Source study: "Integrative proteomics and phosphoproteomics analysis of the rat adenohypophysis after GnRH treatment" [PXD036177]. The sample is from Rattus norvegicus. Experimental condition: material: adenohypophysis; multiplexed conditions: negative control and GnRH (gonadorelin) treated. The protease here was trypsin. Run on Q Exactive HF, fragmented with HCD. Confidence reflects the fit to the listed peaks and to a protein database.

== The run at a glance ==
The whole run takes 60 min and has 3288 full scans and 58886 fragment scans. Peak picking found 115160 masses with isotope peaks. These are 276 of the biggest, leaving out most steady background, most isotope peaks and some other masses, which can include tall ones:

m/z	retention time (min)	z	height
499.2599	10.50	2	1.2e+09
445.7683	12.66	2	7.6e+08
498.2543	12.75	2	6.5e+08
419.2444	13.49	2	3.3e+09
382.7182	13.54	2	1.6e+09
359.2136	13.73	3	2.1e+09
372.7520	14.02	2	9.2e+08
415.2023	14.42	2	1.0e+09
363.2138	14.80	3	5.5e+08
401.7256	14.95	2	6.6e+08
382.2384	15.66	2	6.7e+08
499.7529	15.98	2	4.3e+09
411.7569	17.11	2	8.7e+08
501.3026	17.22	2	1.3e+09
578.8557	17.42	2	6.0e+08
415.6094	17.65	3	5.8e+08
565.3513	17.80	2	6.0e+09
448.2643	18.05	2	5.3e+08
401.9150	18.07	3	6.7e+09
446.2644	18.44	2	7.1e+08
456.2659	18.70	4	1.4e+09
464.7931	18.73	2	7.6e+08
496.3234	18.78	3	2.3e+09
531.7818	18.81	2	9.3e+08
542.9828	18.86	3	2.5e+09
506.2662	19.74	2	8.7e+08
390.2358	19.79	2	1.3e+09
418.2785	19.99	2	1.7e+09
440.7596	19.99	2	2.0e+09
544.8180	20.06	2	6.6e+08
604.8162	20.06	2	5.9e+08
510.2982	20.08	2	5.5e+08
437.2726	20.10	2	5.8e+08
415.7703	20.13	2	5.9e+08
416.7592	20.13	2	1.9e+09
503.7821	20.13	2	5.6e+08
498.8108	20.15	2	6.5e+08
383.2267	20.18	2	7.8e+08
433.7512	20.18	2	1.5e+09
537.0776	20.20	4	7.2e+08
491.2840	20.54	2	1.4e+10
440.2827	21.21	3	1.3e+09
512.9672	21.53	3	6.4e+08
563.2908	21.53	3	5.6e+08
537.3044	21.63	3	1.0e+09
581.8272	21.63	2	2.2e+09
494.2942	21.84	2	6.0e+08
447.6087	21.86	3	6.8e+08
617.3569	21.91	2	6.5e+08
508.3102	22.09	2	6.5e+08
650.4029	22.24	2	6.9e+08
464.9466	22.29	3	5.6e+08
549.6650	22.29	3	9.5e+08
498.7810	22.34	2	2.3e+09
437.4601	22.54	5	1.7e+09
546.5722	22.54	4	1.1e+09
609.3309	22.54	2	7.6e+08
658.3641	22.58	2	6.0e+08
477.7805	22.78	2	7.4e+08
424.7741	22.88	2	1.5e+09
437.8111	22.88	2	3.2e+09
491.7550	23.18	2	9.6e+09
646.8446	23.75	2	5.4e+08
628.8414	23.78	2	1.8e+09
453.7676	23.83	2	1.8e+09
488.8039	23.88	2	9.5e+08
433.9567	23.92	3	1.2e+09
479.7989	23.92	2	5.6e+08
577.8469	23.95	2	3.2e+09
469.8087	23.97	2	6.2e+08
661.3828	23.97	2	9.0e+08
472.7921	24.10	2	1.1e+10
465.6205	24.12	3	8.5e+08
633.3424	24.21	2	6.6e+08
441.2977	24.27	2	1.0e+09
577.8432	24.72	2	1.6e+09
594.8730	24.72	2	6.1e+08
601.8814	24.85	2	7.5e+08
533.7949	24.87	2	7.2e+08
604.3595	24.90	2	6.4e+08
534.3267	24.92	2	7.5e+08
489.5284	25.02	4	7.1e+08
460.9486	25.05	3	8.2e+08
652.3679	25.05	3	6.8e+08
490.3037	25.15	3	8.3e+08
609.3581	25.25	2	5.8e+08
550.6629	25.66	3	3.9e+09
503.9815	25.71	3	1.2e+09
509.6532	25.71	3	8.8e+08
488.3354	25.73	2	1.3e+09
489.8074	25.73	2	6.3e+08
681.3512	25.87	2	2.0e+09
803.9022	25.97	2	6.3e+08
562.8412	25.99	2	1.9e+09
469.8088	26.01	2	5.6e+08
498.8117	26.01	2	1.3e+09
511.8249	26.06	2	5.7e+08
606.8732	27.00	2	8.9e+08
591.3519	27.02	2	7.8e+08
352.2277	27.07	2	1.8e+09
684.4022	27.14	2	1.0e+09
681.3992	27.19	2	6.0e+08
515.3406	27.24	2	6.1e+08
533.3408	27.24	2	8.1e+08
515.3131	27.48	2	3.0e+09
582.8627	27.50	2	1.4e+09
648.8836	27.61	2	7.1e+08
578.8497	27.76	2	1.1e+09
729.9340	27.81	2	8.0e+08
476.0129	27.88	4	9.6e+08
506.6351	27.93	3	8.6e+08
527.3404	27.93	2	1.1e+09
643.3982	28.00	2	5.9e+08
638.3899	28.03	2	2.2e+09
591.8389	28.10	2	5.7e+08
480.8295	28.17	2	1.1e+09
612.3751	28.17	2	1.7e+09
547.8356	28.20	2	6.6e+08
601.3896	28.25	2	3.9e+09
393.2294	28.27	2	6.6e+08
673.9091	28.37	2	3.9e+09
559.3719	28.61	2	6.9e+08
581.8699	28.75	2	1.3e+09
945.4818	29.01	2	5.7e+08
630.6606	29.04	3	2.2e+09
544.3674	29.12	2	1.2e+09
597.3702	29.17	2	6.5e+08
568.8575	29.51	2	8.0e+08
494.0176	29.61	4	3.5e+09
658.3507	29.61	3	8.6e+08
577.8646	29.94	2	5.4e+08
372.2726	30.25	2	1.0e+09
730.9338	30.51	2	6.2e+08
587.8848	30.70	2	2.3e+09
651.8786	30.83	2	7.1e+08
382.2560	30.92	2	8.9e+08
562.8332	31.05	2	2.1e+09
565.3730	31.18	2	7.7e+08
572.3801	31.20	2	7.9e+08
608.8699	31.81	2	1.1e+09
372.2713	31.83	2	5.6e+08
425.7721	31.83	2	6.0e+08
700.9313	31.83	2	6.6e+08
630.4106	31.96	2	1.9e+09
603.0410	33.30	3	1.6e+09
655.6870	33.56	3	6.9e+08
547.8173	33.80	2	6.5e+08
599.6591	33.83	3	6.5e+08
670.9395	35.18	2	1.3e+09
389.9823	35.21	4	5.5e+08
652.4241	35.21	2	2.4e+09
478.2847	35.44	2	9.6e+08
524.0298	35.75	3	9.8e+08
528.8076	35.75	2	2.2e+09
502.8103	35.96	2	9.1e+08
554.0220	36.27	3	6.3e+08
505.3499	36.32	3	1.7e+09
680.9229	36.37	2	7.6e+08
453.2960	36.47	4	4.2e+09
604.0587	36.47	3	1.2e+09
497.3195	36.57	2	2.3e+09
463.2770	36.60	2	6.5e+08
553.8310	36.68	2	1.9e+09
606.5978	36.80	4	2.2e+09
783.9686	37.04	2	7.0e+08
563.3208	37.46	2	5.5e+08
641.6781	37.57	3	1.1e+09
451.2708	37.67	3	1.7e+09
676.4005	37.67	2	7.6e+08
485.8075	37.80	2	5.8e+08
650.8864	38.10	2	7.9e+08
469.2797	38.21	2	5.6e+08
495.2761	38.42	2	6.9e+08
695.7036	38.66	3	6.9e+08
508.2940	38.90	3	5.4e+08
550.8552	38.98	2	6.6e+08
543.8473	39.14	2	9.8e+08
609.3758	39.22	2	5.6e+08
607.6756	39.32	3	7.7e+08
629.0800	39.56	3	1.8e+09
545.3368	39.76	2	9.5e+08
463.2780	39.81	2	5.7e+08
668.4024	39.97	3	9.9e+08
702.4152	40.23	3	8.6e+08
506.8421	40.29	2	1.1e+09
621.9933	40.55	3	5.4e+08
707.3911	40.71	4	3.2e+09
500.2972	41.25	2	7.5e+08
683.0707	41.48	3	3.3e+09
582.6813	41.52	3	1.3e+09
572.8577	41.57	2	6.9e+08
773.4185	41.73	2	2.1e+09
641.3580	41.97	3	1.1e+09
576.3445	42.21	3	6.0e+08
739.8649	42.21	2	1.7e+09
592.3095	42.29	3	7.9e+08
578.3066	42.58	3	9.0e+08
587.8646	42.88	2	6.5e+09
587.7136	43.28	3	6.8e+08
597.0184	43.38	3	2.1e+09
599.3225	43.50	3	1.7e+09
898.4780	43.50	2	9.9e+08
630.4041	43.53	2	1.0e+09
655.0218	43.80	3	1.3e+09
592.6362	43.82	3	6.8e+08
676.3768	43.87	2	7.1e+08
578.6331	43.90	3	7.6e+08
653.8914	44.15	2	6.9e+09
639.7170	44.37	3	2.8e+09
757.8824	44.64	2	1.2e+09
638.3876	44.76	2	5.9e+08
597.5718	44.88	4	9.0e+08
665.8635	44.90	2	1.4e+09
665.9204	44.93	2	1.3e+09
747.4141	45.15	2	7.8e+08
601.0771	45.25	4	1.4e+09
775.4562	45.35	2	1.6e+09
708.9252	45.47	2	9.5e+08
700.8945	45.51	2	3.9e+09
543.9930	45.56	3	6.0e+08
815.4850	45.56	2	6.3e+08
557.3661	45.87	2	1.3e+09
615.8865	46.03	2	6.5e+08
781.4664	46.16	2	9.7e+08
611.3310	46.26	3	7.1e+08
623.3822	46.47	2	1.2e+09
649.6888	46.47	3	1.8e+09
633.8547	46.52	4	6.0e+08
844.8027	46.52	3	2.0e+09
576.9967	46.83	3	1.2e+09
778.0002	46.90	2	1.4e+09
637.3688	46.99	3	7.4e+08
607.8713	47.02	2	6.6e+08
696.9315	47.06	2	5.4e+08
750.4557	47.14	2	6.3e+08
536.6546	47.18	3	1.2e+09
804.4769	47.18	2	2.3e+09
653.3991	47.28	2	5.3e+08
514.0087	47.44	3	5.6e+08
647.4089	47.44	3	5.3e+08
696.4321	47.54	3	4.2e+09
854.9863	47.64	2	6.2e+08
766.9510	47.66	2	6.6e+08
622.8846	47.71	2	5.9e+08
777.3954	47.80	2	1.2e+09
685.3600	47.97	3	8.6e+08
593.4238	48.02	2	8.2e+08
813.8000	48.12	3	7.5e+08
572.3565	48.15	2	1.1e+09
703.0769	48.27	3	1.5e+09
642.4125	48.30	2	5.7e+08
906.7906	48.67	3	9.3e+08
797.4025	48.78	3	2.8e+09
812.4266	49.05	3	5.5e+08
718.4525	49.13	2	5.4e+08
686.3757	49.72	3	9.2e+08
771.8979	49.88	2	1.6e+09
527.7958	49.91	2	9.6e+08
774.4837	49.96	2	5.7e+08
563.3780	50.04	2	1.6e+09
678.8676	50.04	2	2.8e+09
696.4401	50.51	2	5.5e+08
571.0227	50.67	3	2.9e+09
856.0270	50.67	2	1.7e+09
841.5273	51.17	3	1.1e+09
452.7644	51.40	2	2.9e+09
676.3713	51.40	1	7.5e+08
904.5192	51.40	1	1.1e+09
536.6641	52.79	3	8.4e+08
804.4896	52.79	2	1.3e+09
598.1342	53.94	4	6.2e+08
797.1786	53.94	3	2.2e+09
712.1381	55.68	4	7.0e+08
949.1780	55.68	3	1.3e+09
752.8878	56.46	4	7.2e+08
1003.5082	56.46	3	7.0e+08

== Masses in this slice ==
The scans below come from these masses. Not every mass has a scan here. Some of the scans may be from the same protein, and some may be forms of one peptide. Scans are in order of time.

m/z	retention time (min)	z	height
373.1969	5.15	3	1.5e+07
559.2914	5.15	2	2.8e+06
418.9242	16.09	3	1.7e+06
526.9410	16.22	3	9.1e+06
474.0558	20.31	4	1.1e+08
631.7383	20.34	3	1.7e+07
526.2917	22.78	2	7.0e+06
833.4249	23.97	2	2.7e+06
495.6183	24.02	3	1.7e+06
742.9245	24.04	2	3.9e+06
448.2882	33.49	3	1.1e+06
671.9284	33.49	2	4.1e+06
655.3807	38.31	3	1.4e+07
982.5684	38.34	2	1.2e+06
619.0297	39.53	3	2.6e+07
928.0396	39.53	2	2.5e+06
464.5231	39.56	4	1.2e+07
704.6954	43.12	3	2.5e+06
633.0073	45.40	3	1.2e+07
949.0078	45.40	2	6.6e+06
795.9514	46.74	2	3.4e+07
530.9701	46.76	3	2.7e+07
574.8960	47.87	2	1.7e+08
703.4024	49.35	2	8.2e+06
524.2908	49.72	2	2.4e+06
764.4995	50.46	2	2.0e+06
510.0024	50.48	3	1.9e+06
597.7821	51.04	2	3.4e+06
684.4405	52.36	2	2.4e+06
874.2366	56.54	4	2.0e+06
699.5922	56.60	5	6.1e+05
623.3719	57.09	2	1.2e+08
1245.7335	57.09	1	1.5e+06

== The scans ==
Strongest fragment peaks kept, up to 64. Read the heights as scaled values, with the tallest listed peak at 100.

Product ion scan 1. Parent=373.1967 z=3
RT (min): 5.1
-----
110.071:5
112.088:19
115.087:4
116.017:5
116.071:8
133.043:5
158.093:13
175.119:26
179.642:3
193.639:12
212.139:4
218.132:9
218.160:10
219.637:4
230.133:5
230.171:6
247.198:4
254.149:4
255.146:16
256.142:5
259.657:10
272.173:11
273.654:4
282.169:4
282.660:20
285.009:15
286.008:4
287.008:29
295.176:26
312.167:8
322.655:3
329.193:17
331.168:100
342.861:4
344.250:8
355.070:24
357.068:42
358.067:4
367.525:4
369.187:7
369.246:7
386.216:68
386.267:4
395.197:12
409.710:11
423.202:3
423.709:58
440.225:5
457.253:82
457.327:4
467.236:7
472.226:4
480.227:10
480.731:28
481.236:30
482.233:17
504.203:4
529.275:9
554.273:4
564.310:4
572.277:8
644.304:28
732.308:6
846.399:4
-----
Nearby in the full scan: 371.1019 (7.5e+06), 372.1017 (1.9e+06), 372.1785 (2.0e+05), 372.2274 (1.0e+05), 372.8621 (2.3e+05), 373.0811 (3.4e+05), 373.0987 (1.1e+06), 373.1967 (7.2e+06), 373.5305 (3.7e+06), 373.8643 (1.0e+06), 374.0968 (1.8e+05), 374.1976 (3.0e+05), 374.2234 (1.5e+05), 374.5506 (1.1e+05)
Ion assignments: 112.088 immonium R-17 | 133.043 immonium C(cam) | 158.093 y1-17 | 175.119 y1 | 193.639 b1^2 | 230.171 whole tag | 255.146 y2-17 | 272.173 y2 | 273.654 b2^2 | 312.167 y3-17 | 322.655 b3-17^2 | 329.193 y3 | 331.168 b3^2 | 367.525 parent-17^3 | 369.187 y4-17 | 386.216 y4 | 386.267 b1 | 395.197 b5^2 | 423.709 b6^2 | 440.225 y5-17 | 457.253 y5 | 529.275 b2-17 | 554.273 y6-18 | 572.277 y6 | 644.304 b3-17 | 732.308 y7 | 846.399 b6
First choice: [+229.1629]-RC[+57.0215]DAGGPR
Reliability: 99%
Protein: THUMP domain containing 1 (AABR07005588.1, A0ABK0LET2)

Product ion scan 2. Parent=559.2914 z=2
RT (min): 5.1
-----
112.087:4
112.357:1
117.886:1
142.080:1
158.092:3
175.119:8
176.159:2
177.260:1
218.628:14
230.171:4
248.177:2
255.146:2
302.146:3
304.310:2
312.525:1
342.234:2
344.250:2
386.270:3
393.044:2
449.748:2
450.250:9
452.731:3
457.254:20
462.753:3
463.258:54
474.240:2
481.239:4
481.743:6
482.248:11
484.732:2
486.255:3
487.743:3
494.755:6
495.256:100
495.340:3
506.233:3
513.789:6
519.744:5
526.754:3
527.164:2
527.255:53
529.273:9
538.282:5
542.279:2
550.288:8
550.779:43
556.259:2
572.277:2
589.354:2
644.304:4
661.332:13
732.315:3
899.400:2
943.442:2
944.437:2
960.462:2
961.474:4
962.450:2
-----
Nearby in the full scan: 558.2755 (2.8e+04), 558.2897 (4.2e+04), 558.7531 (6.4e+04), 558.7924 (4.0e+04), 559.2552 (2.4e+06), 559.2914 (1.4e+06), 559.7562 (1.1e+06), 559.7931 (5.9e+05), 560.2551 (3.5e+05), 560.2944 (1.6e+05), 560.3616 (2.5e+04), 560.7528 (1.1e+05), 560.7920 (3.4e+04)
The same neutral mass as scan 1, in a different charge state and at about the same time. Recurring here: scan 1's b1, y1, y5, y6 and y7.
Ion assignments: 112.087 immonium R-17 | 158.092 y1-17 | 175.119 y1 | 230.171 whole tag | 255.146 y2-17 | 386.270 b1 | 457.254 y5 | 529.273 b2-17 | 550.288 parent-18^2 | 550.779 parent-17^2 | 572.277 y6 | 644.304 b3-17 | 661.332 b3 | 732.315 y7
First choice: [+229.1629]-RC[+57.0215]DAGGPR
Reliability: 95%
Protein: THUMP domain containing 1 (AABR07005588.1, A0ABK0LET2)

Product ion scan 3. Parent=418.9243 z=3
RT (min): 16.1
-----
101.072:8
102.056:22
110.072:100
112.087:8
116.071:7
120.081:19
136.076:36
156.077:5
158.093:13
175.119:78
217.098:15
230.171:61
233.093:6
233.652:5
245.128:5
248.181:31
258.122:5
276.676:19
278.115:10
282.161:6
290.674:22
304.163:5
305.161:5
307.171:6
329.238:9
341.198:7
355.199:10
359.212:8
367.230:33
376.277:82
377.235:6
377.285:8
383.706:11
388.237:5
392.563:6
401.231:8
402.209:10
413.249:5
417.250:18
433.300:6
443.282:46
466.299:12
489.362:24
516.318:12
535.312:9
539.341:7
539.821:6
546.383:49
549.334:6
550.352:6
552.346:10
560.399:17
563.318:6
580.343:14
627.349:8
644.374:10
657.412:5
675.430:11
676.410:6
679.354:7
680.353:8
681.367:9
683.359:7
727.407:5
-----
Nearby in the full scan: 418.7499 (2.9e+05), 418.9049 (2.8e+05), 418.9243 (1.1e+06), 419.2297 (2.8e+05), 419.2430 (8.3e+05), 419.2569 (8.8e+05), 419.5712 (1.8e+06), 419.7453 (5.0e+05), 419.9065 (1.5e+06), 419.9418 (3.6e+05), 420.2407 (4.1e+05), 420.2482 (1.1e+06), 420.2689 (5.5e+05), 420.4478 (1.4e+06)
Ion assignments: 102.056 immonium E | 110.072 immonium H | 230.171 whole tag | 282.161 b3-17^2 | 290.674 b3^2 | 329.238 b1 | 355.199 b4^2 | 376.277 y1 | 383.706 b5^2 | 413.249 parent-17^3 | 443.282 b2 | 489.362 y2 | 546.383 y3 | 552.346 a3 | 563.318 b3-17 | 580.343 b3 | 657.412 y4-18 | 675.430 y4
First choice: [+229.1629]-VNHEGIK[+229.1629]
Reliability: 99%
Protein: Zinc finger protein 687 (Zfp687, D3ZT56)

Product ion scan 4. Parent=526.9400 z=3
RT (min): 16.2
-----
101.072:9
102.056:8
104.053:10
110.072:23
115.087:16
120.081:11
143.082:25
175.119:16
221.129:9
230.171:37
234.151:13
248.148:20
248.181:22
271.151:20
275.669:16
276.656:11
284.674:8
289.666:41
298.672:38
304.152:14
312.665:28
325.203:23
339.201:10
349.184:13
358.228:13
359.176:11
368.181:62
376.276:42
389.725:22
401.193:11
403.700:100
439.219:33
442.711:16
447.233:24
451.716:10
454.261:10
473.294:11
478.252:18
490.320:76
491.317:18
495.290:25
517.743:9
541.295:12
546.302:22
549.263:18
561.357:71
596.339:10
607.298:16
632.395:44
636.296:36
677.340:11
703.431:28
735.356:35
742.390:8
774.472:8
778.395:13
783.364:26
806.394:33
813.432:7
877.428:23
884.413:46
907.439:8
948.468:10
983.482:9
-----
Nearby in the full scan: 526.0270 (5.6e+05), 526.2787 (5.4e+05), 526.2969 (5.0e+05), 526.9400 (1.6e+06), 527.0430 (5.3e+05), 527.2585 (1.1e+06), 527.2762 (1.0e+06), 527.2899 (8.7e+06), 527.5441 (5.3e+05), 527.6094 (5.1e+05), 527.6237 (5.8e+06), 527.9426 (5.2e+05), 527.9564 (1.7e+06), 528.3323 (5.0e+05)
Ion assignments: 101.072 immonium Q | 102.056 immonium E | 110.072 immonium H | 120.081 immonium F | 175.119 y1 | 230.171 whole tag | 248.148 b2^2 | 289.666 b3-18^2 | 298.672 b3^2 | 339.201 b4-18^2 | 349.184 y3 | 358.228 b1 | 389.725 b5-18^2 | 442.711 y8^2 | 495.290 b2 | 549.263 y5 | 596.339 b3 | 636.296 y6 | 783.364 y7 | 884.413 y8 | 983.482 y9
First choice: [+229.1629]-QHTVTFSAESSR
Reliability: 99%
Protein: Dedicator of cytokinesis 7 (Dock7, A0A8I6ACL2)
Likely also present: [+229.1629]-SHSMETMVGSQR (3+, m/z 526.93): 447.233 y4 | 454.261 b2 | 541.295 b3 | 546.302 y5 | 677.340 y6

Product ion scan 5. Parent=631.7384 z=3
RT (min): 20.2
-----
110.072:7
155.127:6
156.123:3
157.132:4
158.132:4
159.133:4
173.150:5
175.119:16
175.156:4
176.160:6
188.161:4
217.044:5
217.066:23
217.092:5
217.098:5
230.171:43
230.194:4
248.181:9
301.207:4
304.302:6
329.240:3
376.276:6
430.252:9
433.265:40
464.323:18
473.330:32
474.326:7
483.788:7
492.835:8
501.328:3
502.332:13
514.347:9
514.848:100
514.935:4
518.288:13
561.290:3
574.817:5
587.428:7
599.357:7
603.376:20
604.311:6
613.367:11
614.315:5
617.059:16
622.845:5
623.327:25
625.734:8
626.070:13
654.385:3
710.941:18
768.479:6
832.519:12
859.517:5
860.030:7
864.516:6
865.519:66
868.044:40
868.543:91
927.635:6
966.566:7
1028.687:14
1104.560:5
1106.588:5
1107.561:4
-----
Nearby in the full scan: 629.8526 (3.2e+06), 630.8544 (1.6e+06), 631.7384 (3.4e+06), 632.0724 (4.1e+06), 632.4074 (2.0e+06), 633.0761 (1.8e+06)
Ion assignments: 230.171 whole tag | 376.276 y1 | 433.265 b3^2 | 464.323 y4^2 | 473.330 y2 | 483.788 b4^2 | 514.848 y5^2 | 587.428 b1 | 625.734 parent-18^3 | 626.070 parent-18^3 isotope | 710.941 b6^2 | 865.519 b3 | 927.635 y4 | 966.566 b4 | 1028.687 y5
First choice: [+229.1629]-K[+229.1629]YDTPK[+229.1629]PK[+229.1629]
Reliability: 99%
Protein: Translocon-associated protein subunit beta (Ssr2, F7F8A8)

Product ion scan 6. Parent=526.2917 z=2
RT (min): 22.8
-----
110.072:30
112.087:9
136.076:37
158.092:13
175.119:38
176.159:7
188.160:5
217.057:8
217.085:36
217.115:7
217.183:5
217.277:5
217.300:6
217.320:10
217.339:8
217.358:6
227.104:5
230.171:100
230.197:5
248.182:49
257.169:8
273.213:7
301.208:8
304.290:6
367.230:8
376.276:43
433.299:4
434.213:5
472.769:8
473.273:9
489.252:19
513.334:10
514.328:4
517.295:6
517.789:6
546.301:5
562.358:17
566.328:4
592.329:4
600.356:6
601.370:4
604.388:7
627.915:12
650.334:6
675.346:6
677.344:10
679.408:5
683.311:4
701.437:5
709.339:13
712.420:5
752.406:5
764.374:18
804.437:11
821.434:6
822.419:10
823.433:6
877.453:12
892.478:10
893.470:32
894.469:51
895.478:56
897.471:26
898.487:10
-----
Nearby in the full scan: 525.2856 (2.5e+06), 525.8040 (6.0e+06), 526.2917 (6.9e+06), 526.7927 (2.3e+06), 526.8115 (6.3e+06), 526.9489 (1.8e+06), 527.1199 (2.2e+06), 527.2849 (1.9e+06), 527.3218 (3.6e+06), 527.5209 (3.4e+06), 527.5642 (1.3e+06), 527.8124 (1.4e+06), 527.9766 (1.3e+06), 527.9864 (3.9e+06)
Ion assignments: 112.087 immonium R-17 | 158.092 y1-17 | 175.119 y1 | 230.171 whole tag | 517.295 parent-18^2 | 546.301 y5 | 650.334 b4 | 675.346 y6 | 764.374 b5 | 877.453 b6
First choice: [+229.1629]-FESGNLR
Reliability: 90%
Protein: Cytosolic carboxypeptidase 1 (Agtpbp1, A6KAI4)

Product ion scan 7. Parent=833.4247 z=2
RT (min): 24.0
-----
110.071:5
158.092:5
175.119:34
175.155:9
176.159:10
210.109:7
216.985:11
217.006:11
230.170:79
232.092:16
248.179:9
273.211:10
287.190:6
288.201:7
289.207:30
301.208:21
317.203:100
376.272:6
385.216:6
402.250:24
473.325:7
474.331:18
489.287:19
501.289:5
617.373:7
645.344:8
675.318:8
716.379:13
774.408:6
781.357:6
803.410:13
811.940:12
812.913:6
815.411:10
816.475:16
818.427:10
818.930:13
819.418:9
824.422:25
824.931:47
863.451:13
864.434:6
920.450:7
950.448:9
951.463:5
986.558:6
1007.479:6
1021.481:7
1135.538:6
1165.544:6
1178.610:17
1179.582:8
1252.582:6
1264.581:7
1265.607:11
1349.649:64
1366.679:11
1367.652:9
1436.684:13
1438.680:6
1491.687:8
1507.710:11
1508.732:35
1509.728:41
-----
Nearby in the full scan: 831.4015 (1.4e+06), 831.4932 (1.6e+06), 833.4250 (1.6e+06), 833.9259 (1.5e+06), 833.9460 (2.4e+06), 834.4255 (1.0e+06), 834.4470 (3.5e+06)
Ion assignments: 158.092 y1-17 | 175.119 y1 | 230.170 whole tag | 232.092 internal SGS | 288.201 y2 | 289.207 a1 | 317.203 b1 | 385.216 y3-17 | 402.250 y3 | 501.289 b3 | 645.344 b5 | 675.318 y13^2 | 716.379 b6 | 803.410 y7 | 824.422 parent-18^2 | 824.931 parent-18^2 isotope | 863.451 b7 | 920.450 b8 | 1135.538 b10 | 1165.544 y11 | 1252.582 y12 | 1264.581 b11 | 1349.649 y13
First choice: [+229.1629]-SPSGSAFGSQENLR
Reliability: 99%
Protein: Dedicator of cytokinesis 7 (Dock7, A0A8I6ACL2)

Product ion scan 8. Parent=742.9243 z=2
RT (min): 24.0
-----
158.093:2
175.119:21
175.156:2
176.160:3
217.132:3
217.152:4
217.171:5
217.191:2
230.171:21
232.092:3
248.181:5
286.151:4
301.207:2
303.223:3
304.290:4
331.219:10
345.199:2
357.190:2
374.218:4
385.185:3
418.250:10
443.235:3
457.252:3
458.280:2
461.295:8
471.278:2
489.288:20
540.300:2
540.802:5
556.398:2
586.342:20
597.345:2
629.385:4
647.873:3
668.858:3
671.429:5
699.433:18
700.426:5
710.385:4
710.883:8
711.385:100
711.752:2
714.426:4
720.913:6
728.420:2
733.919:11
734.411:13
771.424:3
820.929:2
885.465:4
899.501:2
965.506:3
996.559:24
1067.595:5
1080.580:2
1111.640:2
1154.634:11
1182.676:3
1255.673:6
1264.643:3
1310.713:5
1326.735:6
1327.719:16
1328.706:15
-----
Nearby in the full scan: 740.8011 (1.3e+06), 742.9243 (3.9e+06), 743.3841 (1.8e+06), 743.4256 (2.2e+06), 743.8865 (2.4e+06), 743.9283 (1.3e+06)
Ion assignments: 158.093 y1-17 | 175.119 y1 | 230.171 whole tag | 286.151 y2-17 | 303.223 a1 | 331.219 b1 | 357.190 y3-17 | 374.218 y3 | 418.250 b2 | 461.295 a3 | 471.278 b3-18 | 489.288 b3 | 586.342 b4 | 714.426 y7 | 733.919 parent-18^2 | 734.411 parent-17^2 | 771.424 b6 | 885.465 b8 | 899.501 y9 | 996.559 y10 | 1067.595 y11 | 1111.640 b10 | 1154.634 y12 | 1182.676 b11 | 1310.713 b12
First choice: [+229.1629]-TSAPGQGGILAQR
Reliability: 99%
Protein: Translocon-associated protein subunit beta (Ssr2, F7F8A8)

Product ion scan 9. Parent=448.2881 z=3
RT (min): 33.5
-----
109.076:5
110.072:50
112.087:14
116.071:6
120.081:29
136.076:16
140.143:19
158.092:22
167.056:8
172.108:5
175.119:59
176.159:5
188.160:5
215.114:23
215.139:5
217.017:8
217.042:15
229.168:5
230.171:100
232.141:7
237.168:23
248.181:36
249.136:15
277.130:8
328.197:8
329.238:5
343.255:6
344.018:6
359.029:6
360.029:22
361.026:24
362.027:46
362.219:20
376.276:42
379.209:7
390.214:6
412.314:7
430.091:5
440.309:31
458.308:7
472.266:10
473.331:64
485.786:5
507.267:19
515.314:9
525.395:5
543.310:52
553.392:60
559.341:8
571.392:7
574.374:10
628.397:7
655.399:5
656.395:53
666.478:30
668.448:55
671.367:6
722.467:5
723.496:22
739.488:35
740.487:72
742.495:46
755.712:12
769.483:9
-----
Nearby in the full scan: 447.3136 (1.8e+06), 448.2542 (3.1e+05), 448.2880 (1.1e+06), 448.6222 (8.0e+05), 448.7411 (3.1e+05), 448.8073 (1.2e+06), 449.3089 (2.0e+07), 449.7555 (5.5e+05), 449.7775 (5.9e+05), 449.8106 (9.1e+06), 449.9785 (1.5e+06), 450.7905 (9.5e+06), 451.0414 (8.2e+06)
Ion assignments: 230.171 whole tag | 237.168 y2^2 | 376.276 y1 | 473.331 y2 | 515.314 a5 | 543.310 b5 | 574.374 y3 | 628.397 a6 | 656.395 b6 | 769.483 b7
First choice: [+229.1629]-GAGGALLTPK[+229.1629]
Reliability: 99%
Protein: Zinc finger protein 687 (Zfp687, D3ZT56)

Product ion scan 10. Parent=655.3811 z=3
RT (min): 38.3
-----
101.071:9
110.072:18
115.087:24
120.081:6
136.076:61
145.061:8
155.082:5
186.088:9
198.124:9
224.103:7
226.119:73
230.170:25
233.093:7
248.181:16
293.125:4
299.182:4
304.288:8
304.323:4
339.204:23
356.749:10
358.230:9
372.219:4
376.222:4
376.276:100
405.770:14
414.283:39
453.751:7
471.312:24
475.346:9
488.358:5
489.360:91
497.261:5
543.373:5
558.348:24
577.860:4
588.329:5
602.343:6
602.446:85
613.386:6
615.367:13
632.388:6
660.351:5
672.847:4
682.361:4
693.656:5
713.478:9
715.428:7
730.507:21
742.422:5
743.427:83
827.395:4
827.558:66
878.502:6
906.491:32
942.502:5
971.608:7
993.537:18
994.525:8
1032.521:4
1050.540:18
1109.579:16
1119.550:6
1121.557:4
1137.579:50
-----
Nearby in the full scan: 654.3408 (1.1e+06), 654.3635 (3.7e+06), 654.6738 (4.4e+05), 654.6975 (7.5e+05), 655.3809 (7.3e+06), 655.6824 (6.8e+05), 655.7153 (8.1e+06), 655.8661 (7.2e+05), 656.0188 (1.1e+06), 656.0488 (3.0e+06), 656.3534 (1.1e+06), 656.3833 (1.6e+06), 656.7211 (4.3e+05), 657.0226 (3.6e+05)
Ion assignments: 101.071 immonium Q | 136.076 immonium Y | 145.061 internal SG | 186.088 internal GQ | 198.124 internal PQ-28 | 226.119 internal PQ | 230.170 whole tag | 339.204 internal PQL | 358.230 b1 | 376.276 y1 | 405.770 y5-17^2 | 414.283 y5^2 | 471.312 b2 | 489.360 y2 | 558.348 b3 | 602.343 y9-18^2 | 602.446 y3 | 615.367 b4 | 713.478 y4-17 | 715.428 a5 | 730.507 y4 | 743.427 b5 | 827.558 y5 | 878.502 a6 | 906.491 b6 | 971.608 y7 | 993.537 b7 | 1032.521 b8-18 | 1050.540 b8 | 1109.579 a9 | 1137.579 b9
First choice: [+229.1629]-QISGQYSGSPQLLK[+229.1629]
Reliability: 99%
Protein: Dedicator of cytokinesis 7 (Dock7, A0A8I6ACL2)

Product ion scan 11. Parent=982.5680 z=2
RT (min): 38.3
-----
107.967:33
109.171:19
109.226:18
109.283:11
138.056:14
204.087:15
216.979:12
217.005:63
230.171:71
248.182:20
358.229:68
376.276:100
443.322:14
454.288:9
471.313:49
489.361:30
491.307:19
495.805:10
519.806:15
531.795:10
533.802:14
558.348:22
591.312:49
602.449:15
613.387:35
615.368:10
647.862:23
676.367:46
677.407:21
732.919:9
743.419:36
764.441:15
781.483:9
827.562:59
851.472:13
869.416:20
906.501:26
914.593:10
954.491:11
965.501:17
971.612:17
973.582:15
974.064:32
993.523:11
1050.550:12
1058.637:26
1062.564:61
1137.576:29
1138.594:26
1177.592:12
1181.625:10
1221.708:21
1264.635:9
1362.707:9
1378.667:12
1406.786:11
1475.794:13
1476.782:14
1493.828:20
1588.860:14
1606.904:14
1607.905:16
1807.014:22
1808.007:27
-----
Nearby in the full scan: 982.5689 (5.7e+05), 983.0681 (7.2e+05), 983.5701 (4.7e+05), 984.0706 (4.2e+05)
Same neutral mass as scan 10, at another charge and at about the same time. Recurring here: scan 10's b7, b8, b9, y1, y2, y3, y5 and y7.
Ion assignments: 230.171 whole tag | 358.229 b1 | 376.276 y1 | 443.322 a2 | 454.288 b2-17 | 471.313 b2 | 489.361 y2 | 558.348 b3 | 602.449 y3 | 615.368 b4 | 743.419 b5 | 827.562 y5 | 906.501 b6 | 914.593 y6 | 971.612 y7 | 974.064 parent-17^2 | 993.523 b7 | 1050.550 b8 | 1058.637 y8 | 1137.576 b9 | 1221.708 y9 | 1362.707 b11 | 1406.786 y11 | 1475.794 b12 | 1476.782 y12-17 | 1493.828 y12 | 1588.860 b13 | 1606.904 y13 | 1607.905 y13 isotope
First choice: [+229.1629]-QISGQYSGSPQLLK[+229.1629]
Reliability: 99%
Protein: Dedicator of cytokinesis 7 (Dock7, A0A8I6ACL2)

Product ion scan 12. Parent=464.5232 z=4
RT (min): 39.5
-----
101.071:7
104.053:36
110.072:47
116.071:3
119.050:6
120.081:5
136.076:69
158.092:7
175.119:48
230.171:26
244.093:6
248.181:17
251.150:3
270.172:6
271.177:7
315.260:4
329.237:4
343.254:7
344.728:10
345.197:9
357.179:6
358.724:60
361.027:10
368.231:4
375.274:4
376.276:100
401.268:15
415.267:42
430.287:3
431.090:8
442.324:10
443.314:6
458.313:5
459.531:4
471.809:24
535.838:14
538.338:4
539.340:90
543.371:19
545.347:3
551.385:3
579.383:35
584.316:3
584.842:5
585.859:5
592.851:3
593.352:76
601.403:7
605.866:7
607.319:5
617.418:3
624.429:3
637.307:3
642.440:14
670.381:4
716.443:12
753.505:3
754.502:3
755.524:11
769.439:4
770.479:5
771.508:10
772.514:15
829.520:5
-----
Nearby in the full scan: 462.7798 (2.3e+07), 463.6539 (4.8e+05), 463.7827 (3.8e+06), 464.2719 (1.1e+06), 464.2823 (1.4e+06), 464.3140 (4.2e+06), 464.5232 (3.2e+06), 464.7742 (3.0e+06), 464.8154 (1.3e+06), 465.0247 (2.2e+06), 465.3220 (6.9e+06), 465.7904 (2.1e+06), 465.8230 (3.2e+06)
Ion assignments: 101.071 immonium Q | 104.053 immonium M | 110.072 immonium H | 136.076 immonium Y | 230.171 whole tag | 244.093 internal QD | 251.150 internal HI | 270.172 y2^2 | 315.260 a1 | 343.254 b1 | 357.179 internal LQD | 358.724 b4^2 | 376.276 y1 | 415.267 b5^2 | 442.324 b2 | 471.809 b6^2 | 535.838 b7^2 | 539.340 y2 | 551.385 a3 | 579.383 b3 | 584.842 b8-17^2 | 593.352 b8^2 | 670.381 y3 | 716.443 b4 | 829.520 b5
First choice: [+229.1629]-LVHHILQDMYK[+229.1629]
Reliability: 99%
Protein: THUMP domain containing 1 (AABR07005588.1, A0ABK0LET2)

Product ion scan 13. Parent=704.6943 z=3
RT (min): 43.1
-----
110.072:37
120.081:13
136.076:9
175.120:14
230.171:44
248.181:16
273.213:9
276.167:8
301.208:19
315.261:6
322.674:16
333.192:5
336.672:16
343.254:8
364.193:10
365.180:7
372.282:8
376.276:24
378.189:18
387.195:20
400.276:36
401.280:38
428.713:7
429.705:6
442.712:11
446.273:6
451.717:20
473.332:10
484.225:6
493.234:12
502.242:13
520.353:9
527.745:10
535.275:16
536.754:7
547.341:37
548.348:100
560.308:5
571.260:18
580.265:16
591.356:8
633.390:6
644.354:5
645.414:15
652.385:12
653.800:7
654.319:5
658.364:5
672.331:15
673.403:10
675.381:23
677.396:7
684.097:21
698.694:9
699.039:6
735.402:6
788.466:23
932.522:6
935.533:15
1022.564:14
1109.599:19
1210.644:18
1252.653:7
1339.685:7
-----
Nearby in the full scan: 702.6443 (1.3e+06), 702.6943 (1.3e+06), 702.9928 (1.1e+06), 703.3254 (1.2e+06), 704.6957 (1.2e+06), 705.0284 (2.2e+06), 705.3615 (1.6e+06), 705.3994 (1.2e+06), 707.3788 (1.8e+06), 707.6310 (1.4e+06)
Ion assignments: 110.072 immonium H | 120.081 immonium F | 175.120 y1 | 230.171 whole tag | 333.192 y3 | 336.672 b4^2 | 378.189 b5-18^2 | 387.195 b5^2 | 442.712 b6-18^2 | 446.273 y4 | 451.717 b6^2 | 493.234 b7-18^2 | 502.242 b7^2 | 535.275 b3 | 536.754 b8-18^2 | 580.265 b9-18^2 | 653.800 b10-18^2 | 654.319 b4-18 | 672.331 b4 | 675.381 y6 | 698.694 parent-18^3 | 788.466 y7 | 935.533 y8 | 1022.564 y9 | 1109.599 y10 | 1210.644 y11 | 1339.685 y12
First choice: [+229.1629]-MSSHTETSSFLQTLTGR
Reliability: 99%
Protein: Dedicator of cytokinesis 7 (Dock7, A0A8I6ACL2)

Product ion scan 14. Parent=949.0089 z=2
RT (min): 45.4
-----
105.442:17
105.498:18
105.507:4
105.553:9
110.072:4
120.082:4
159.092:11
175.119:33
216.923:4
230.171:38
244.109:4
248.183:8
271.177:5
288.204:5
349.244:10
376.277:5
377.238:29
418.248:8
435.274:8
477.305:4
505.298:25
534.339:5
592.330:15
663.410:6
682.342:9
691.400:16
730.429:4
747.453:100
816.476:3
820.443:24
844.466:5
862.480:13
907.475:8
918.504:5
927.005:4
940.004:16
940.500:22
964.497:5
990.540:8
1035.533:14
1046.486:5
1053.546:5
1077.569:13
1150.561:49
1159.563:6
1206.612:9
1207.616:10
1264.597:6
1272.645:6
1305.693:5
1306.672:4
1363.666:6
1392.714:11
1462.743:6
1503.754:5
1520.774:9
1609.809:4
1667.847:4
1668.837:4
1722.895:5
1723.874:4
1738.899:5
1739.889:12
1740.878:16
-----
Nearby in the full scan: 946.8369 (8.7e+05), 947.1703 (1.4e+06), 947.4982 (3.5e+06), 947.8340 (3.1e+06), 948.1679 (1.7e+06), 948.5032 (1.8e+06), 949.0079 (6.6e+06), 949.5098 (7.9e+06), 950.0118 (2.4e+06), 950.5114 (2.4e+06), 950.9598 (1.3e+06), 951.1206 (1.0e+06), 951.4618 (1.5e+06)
Ion assignments: 120.082 immonium F | 175.119 y1 | 230.171 whole tag | 271.177 y2-17 | 288.204 y2 | 349.244 a1 | 377.238 b1 | 418.248 y3-17 | 435.274 y3 | 477.305 a2 | 505.298 b2 | 534.339 y4 | 592.330 b3 | 691.400 b4 | 730.429 y6-17 | 747.453 y6 | 820.443 b5 | 862.480 y7 | 907.475 b6 | 940.004 parent-18^2 | 940.500 parent-17^2 | 964.497 b7 | 990.540 y9 | 1035.533 b8 | 1077.569 y10 | 1150.561 b9 | 1206.612 y11 | 1207.616 y11 isotope | 1264.597 b10 | 1305.693 y12 | 1363.666 b11 | 1392.714 y13 | 1462.743 b12 | 1503.754 y14-17 | 1520.774 y14 | 1609.809 b13 | 1722.895 b14
First choice: [+229.1629]-FQSVESGAN[+0.9840]NVVFIR
Reliability: 99%
Protein: THUMP domain containing 1 (AABR07005588.1, A0ABK0LET2)

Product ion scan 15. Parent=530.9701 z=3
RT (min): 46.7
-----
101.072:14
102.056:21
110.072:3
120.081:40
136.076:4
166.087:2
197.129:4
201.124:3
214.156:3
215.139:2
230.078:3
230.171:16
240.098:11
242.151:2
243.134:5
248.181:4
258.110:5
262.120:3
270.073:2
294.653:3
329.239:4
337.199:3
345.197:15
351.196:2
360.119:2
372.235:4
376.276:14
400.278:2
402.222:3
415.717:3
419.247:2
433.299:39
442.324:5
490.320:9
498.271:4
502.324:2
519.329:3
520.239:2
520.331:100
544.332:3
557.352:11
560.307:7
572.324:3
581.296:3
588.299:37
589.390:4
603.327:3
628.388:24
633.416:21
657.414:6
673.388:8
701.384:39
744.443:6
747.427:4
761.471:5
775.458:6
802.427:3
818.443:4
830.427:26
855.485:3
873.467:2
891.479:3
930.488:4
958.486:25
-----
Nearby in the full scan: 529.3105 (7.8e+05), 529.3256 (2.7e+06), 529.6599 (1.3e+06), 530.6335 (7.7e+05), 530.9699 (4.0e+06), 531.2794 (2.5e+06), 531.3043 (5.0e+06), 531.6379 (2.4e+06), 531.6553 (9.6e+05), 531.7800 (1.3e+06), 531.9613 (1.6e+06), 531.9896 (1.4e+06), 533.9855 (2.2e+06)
Ion assignments: 101.072 immonium Q | 102.056 immonium E | 201.124 internal IS | 214.156 internal QI-28 | 215.139 internal LE-28 | 230.171 whole tag | 240.098 internal EQ-18 | 242.151 internal QI | 243.134 internal LE | 258.110 internal EQ | 345.197 b1 | 372.235 y5-18^2 | 376.276 y1 | 402.222 b2 | 433.299 y2 | 502.324 y3-18 | 520.331 y3 | 560.307 a3 | 588.299 b3 | 633.416 y4 | 673.388 a4 | 701.384 b4 | 744.443 y5-17 | 761.471 y5 | 802.427 a5 | 830.427 b5 | 930.488 a6 | 958.486 b6
First choice: [+229.1629]-N[+0.9840]GWLEQISGK[+229.1629]
Reliability: 99%
Protein: Heterochromatin protein 1-binding protein 3 (Hp1bp3, Q6P747)

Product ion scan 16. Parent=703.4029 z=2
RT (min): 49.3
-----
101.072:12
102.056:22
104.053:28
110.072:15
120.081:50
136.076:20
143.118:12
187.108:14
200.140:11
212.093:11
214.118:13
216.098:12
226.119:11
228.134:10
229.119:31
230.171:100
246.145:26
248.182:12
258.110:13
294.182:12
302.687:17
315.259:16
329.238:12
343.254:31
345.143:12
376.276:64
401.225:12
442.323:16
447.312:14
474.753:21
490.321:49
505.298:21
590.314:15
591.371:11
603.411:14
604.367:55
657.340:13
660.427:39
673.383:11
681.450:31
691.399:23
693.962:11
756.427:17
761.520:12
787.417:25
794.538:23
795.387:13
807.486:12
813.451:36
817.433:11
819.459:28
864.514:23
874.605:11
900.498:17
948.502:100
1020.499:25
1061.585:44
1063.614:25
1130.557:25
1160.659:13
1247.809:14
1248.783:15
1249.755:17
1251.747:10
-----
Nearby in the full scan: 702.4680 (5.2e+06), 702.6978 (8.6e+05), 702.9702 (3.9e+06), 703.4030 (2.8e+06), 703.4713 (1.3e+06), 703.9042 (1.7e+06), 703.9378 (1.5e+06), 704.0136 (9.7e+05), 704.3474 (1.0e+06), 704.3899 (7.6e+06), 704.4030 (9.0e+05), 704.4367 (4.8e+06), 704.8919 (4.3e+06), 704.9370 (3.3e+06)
Ion assignments: 101.072 immonium Q | 102.056 immonium E | 120.081 immonium F | 228.134 y2-18 | 229.119 y2-17 | 230.171 whole tag | 246.145 y2 | 345.143 internal SQE | 505.298 b2 | 604.367 b3 | 673.383 b4-18 | 691.399 b4 | 819.459 b5 | 948.502 b6 | 1061.585 b7 | 1160.659 b8
First choice: [+229.1629]-QFVSQELVNL
Reliability: 85%
Protein: Alpha/beta hydrolase domain-containing protein 17B (Abhd17b, Q6AY17)

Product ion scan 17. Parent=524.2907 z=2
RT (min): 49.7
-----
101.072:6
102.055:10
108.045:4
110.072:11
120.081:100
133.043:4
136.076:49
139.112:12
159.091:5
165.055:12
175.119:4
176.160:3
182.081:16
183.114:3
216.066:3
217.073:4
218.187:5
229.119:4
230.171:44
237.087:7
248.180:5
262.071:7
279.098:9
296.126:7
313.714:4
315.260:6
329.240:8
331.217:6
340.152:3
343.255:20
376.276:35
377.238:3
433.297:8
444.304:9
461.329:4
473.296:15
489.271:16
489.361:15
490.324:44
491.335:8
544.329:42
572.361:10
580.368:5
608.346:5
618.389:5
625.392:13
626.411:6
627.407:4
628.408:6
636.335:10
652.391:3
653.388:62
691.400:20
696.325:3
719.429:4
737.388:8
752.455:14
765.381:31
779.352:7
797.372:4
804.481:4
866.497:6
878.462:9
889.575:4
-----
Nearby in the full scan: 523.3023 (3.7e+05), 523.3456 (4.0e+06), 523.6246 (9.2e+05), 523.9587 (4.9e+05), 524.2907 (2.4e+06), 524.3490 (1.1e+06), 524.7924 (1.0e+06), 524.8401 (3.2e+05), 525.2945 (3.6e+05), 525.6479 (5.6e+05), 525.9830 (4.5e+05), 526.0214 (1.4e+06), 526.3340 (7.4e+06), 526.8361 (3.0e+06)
Ion assignments: no ion series assigned
First choice: no reliable match

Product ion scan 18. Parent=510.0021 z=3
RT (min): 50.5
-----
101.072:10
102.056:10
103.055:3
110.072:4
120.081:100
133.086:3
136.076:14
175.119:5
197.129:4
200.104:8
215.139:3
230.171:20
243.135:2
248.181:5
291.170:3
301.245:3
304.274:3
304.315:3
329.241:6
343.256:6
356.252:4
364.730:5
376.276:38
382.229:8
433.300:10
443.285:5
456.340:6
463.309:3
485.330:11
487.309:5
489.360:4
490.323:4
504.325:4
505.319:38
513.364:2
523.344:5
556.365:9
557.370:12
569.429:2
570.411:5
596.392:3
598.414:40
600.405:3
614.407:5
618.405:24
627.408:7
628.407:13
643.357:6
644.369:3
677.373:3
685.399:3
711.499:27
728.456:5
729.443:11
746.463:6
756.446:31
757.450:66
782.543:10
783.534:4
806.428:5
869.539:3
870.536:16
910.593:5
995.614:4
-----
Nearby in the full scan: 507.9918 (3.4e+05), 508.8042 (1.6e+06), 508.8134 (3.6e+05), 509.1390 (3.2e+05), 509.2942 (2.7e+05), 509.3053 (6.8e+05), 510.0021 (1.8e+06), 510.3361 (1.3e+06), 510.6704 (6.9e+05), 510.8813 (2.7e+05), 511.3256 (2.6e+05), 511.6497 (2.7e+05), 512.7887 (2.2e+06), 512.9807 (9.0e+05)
Ion assignments: 101.072 immonium Q | 102.056 immonium E | 230.171 whole tag | 301.245 a1 | 329.241 b1 | 364.730 y4-18^2 | 376.276 y1 | 485.330 b3 | 487.309 y2-18 | 504.325 parent-17^3 | 505.319 y2 | 598.414 b4 | 618.405 y3 | 711.499 b5 | 728.456 y4-18 | 729.443 y4-17 | 746.463 y4 | 782.543 b6 | 910.593 b7
First choice: [+229.1629]-VVGLLAQLEK[+229.1629]
Reliability: 99%
Protein: Cytosolic carboxypeptidase 1 (Agtpbp1, A6KAI4)

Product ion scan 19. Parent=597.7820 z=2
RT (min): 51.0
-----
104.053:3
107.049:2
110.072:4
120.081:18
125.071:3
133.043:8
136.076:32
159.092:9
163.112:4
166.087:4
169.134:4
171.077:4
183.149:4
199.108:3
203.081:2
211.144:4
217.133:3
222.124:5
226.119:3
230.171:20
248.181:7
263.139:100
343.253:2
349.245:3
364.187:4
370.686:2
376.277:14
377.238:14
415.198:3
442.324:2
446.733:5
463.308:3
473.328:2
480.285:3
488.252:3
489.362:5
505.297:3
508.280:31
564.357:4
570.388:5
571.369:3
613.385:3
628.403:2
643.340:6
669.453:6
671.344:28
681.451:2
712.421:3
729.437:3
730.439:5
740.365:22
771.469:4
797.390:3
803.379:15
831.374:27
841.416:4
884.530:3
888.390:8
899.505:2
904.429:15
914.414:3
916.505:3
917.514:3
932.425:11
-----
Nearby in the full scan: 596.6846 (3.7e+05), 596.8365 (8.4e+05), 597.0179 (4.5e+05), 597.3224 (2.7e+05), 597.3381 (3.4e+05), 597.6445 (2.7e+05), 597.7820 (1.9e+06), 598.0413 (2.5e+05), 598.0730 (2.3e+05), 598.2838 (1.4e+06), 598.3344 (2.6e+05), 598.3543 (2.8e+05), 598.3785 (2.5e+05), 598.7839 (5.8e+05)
Ion assignments: 104.053 immonium M | 120.081 immonium F | 133.043 immonium C(cam) | 136.076 immonium Y | 166.087 y1 | 199.108 internal TP | 230.171 whole tag | 263.139 y2 | 349.245 a1 | 364.187 y3 | 377.238 b1 | 480.285 a2 | 508.280 b2 | 671.344 b3 | 803.379 a4 | 831.374 b4 | 904.429 a5 | 914.414 b5-18 | 932.425 b5
First choice: [+229.1629]-FMYC[+57.0215]TPF
Reliability: 98%
Protein: Dedicator of cytokinesis 7 (Dock7, A0A8I6ACL2)

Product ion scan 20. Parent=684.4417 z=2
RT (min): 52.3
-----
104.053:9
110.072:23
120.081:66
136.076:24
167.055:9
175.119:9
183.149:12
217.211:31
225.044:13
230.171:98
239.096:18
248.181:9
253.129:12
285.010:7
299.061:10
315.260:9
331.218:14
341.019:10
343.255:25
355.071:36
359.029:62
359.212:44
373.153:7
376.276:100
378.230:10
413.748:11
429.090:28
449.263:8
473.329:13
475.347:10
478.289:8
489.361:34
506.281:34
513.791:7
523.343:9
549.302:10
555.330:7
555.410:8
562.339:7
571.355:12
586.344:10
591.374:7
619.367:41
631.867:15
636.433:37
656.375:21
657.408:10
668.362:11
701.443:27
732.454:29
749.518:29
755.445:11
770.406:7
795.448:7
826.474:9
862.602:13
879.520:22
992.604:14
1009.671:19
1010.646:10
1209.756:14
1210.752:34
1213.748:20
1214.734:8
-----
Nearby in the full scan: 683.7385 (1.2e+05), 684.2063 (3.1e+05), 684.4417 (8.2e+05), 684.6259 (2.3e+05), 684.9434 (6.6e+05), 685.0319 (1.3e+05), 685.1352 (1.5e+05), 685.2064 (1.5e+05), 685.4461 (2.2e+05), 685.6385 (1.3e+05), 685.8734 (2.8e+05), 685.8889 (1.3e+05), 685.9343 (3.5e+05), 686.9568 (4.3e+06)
Ion assignments: 120.081 immonium F | 230.171 whole tag | 331.218 a1 | 359.212 b1 | 376.276 y1 | 478.289 a2 | 489.361 y2 | 506.281 b2 | 591.374 a3 | 619.367 b3 | 636.433 y3 | 732.454 b4 | 749.518 y4 | 862.602 y5 | 879.520 b5 | 992.604 b6 | 1009.671 y6
First choice: [+229.1629]-EFIIFLK[+229.1629]
Reliability: 99%
Protein: Similar to chromosome 2 open reading frame 76 (C13h2orf76, A0ABK0LPJ9)

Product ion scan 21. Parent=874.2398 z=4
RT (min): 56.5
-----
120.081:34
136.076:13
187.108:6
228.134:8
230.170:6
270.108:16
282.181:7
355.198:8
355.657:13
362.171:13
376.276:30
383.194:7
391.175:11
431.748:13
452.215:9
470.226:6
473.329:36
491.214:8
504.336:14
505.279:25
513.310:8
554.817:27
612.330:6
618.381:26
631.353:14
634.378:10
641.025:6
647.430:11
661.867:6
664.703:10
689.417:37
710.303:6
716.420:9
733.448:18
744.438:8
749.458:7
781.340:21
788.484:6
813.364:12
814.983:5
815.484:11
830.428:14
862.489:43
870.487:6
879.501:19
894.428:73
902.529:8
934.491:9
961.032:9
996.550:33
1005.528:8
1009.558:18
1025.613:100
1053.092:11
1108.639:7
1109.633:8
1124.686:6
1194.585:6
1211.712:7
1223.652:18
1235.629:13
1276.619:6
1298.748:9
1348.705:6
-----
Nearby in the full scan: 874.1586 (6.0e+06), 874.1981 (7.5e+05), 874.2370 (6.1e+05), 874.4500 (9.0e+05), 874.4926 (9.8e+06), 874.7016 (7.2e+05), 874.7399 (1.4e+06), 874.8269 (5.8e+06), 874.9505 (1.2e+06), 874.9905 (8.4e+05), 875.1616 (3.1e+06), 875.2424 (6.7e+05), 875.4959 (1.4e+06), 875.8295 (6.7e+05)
Ion assignments: 136.076 immonium Y | 228.134 internal LGG | 230.170 whole tag | 376.276 y1 | 473.329 y2 | 716.420 y4 | 749.458 b11^2 | 814.983 b12^2 | 870.487 b13-18^2 | 879.501 b13^2 | 934.491 y6 | 961.032 b14^2 | 996.550 b15^2 | 1005.528 y7 | 1053.092 b16^2 | 1109.633 b17^2
First choice: [+229.1629]-SGEK[+229.1629]PLLGGSLMEYAILSAIAAM[+15.9949]NEPK[+229.1629]
Reliability: 90%
Protein: Heterochromatin protein 1-binding protein 3 (Hp1bp3, Q6P747)
Likely also present: [+229.1629]-GIAYVEFVDVSSVPLAIGLTGQR (3+, m/z 874.16): 631.353 y6 | 634.378 b4 | 733.448 b5 | 744.438 y7 | 862.489 b6 | 1009.558 b7 | 1025.613 y10 | 1124.686 y11 | 1211.712 y12 | 1223.652 b9 | 1298.748 y13

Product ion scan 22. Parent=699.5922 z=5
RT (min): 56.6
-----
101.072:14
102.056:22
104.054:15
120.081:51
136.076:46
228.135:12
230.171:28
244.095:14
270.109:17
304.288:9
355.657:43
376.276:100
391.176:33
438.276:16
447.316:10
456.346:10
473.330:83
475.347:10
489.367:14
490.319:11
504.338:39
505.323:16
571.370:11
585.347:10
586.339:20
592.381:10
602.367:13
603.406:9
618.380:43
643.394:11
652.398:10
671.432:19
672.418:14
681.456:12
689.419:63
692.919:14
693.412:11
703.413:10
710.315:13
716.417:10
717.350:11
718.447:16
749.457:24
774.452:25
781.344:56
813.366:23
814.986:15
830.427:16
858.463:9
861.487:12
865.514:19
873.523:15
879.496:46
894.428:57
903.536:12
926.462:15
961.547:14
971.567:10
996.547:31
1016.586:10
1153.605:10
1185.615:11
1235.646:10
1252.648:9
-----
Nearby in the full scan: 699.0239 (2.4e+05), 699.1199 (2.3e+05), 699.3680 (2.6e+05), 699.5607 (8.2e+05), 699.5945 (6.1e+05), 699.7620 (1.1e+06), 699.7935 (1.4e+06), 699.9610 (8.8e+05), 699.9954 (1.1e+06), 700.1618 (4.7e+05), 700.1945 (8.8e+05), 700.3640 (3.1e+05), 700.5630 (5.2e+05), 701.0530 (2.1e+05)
Same neutral mass as scan 21, at another charge and at about the same time. Recurring here: scan 21's b11^2, b12^2, b13^2, b15^2, y1, y2 and y4.
Ion assignments: 102.056 immonium E | 104.054 immonium M | 136.076 immonium Y | 228.135 internal LGG | 230.171 whole tag | 376.276 y1 | 473.330 y2 | 585.347 y3-17 | 592.381 b7^2 | 602.367 y3 | 692.919 b10^2 | 716.417 y4 | 749.457 b11^2 | 814.986 b12^2 | 879.496 b13^2 | 996.547 b15^2
First choice: [+229.1629]-SGEK[+229.1629]PLLGGSLMEYAILSAIAAM[+15.9949]NEPK[+229.1629]
Reliability: 90%
Protein: Heterochromatin protein 1-binding protein 3 (Hp1bp3, Q6P747)

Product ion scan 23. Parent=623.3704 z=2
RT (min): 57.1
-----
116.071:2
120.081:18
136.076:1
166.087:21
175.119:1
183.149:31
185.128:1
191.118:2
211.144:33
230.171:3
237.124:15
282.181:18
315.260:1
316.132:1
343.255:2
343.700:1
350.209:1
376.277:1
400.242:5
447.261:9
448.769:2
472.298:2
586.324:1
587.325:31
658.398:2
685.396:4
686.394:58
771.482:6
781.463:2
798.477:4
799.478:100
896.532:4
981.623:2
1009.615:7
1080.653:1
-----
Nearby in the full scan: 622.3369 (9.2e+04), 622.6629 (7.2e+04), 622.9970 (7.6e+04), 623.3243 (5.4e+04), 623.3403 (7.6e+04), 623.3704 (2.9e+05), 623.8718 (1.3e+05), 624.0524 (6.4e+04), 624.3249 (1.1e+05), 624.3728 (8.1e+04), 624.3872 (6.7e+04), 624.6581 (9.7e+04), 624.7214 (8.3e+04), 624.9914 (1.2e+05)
Ion assignments: 120.081 immonium F | 166.087 y1 | 183.149 internal LP-28 | 185.128 internal LA | 211.144 internal LP | 230.171 whole tag | 237.124 y2 | 282.181 internal PLA | 315.260 a1 | 343.255 b1 | 350.209 y3 | 447.261 y4 | 472.298 b2 | 587.325 b3 | 658.398 a4 | 686.394 b4 | 771.482 a5 | 781.463 b5-18 | 799.478 b5 | 896.532 b6 | 981.623 a7 | 1009.615 b7 | 1080.653 b8
First choice: [+229.1629]-LEDVLPLAF
Reliability: 99%
Protein: Heterochromatin protein 1-binding protein 3 (Hp1bp3, Q6P747)

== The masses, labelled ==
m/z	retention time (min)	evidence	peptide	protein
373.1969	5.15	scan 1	[+229.1629]-RC[+57.0215]DAGGPR	THUMP domain containing 1 (A0ABK0LET2)
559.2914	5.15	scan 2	[+229.1629]-RC[+57.0215]DAGGPR	THUMP domain containing 1 (A0ABK0LET2)
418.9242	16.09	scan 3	[+229.1629]-VNHEGIK[+229.1629]	Zfp687
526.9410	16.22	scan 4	[+229.1629]-QHTVTFSAESSR	Dock7
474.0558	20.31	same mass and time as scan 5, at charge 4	[+229.1629]-K[+229.1629]YDTPK[+229.1629]PK[+229.1629]	Ssr2
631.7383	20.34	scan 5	[+229.1629]-K[+229.1629]YDTPK[+229.1629]PK[+229.1629]	Ssr2
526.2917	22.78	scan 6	[+229.1629]-FESGNLR	Agtpbp1
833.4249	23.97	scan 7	[+229.1629]-SPSGSAFGSQENLR	Dock7
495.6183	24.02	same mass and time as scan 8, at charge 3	[+229.1629]-TSAPGQGGILAQR	Ssr2
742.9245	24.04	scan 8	[+229.1629]-TSAPGQGGILAQR	Ssr2
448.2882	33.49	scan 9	[+229.1629]-GAGGALLTPK[+229.1629]	Zfp687
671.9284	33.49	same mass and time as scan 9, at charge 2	[+229.1629]-GAGGALLTPK[+229.1629]	Zfp687
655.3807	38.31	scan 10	[+229.1629]-QISGQYSGSPQLLK[+229.1629]	Dock7
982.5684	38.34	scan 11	[+229.1629]-QISGQYSGSPQLLK[+229.1629]	Dock7
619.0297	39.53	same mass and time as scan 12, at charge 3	[+229.1629]-LVHHILQDMYK[+229.1629]	THUMP domain containing 1 (A0ABK0LET2)
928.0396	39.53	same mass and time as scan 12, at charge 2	[+229.1629]-LVHHILQDMYK[+229.1629]	THUMP domain containing 1 (A0ABK0LET2)
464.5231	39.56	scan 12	[+229.1629]-LVHHILQDMYK[+229.1629]	THUMP domain containing 1 (A0ABK0LET2)
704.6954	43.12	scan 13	[+229.1629]-MSSHTETSSFLQTLTGR	Dock7
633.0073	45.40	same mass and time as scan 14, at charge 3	[+229.1629]-FQSVESGAN[+0.9840]NVVFIR	THUMP domain containing 1 (A0ABK0LET2)
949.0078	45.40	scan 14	[+229.1629]-FQSVESGAN[+0.9840]NVVFIR	THUMP domain containing 1 (A0ABK0LET2)
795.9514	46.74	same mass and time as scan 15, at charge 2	[+229.1629]-N[+0.9840]GWLEQISGK[+229.1629]	Hp1bp3
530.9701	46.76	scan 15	[+229.1629]-N[+0.9840]GWLEQISGK[+229.1629]	Hp1bp3
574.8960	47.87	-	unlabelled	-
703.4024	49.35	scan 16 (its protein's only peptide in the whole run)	[+229.1629]-QFVSQELVNL	Abhd17b (rests on one peptide)
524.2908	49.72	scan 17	unlabelled	-
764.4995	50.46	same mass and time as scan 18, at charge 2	[+229.1629]-VVGLLAQLEK[+229.1629]	Agtpbp1
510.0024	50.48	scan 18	[+229.1629]-VVGLLAQLEK[+229.1629]	Agtpbp1
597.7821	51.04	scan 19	[+229.1629]-FMYC[+57.0215]TPF	Dock7
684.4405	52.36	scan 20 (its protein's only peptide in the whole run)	[+229.1629]-EFIIFLK[+229.1629]	C13h2orf76 (rests on one peptide)
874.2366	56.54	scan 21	[+229.1629]-SGEK[+229.1629]PLLGGSLMEYAILSAIAAM[+15.9949]NEPK[+229.1629]	Hp1bp3
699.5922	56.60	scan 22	[+229.1629]-SGEK[+229.1629]PLLGGSLMEYAILSAIAAM[+15.9949]NEPK[+229.1629]	Hp1bp3
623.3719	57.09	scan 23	[+229.1629]-LEDVLPLAF	Hp1bp3
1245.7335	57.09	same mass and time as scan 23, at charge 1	[+229.1629]-LEDVLPLAF	Hp1bp3

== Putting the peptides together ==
- Scans 1, 2, 12 and 14: 3 peptides of THUMP domain containing 1 (AABR07005588.1, A0ABK0LET2). These scans cover residues 30-37, 117-131 and 140-150 of its 354 residues.
- Scans 3 and 9: 2 peptides of Zinc finger protein 687 (Zfp687, D3ZT56). These scans cover residues 967-976 and 1087-1093 of its 1309 residues.
- Scans 4, 7, 10, 11, 13 and 19: 5 peptides of Dedicator of cytokinesis 7 (Dock7, A0A8I6ACL2). These scans cover residues 22-35, 961-977, 1315-1326, 1421-1434 and 1932-1938 of its 2131 residues.
- Scans 5 and 8: 2 peptides of Translocon-associated protein subunit beta (Ssr2, F7F8A8). These scans cover residues 127-139 and 176-183 of its 185 residues.
- Scans 6 and 18: 2 peptides of Cytosolic carboxypeptidase 1 (Agtpbp1, A6KAI4). These scans cover residues 18-27 and 709-715 of its 1219 residues.
- Scans 15, 21, 22 and 23: 3 peptides of Heterochromatin protein 1-binding protein 3 (Hp1bp3, Q6P747). These scans cover residues 257-265, 329-355 and 392-401 of its 553 residues.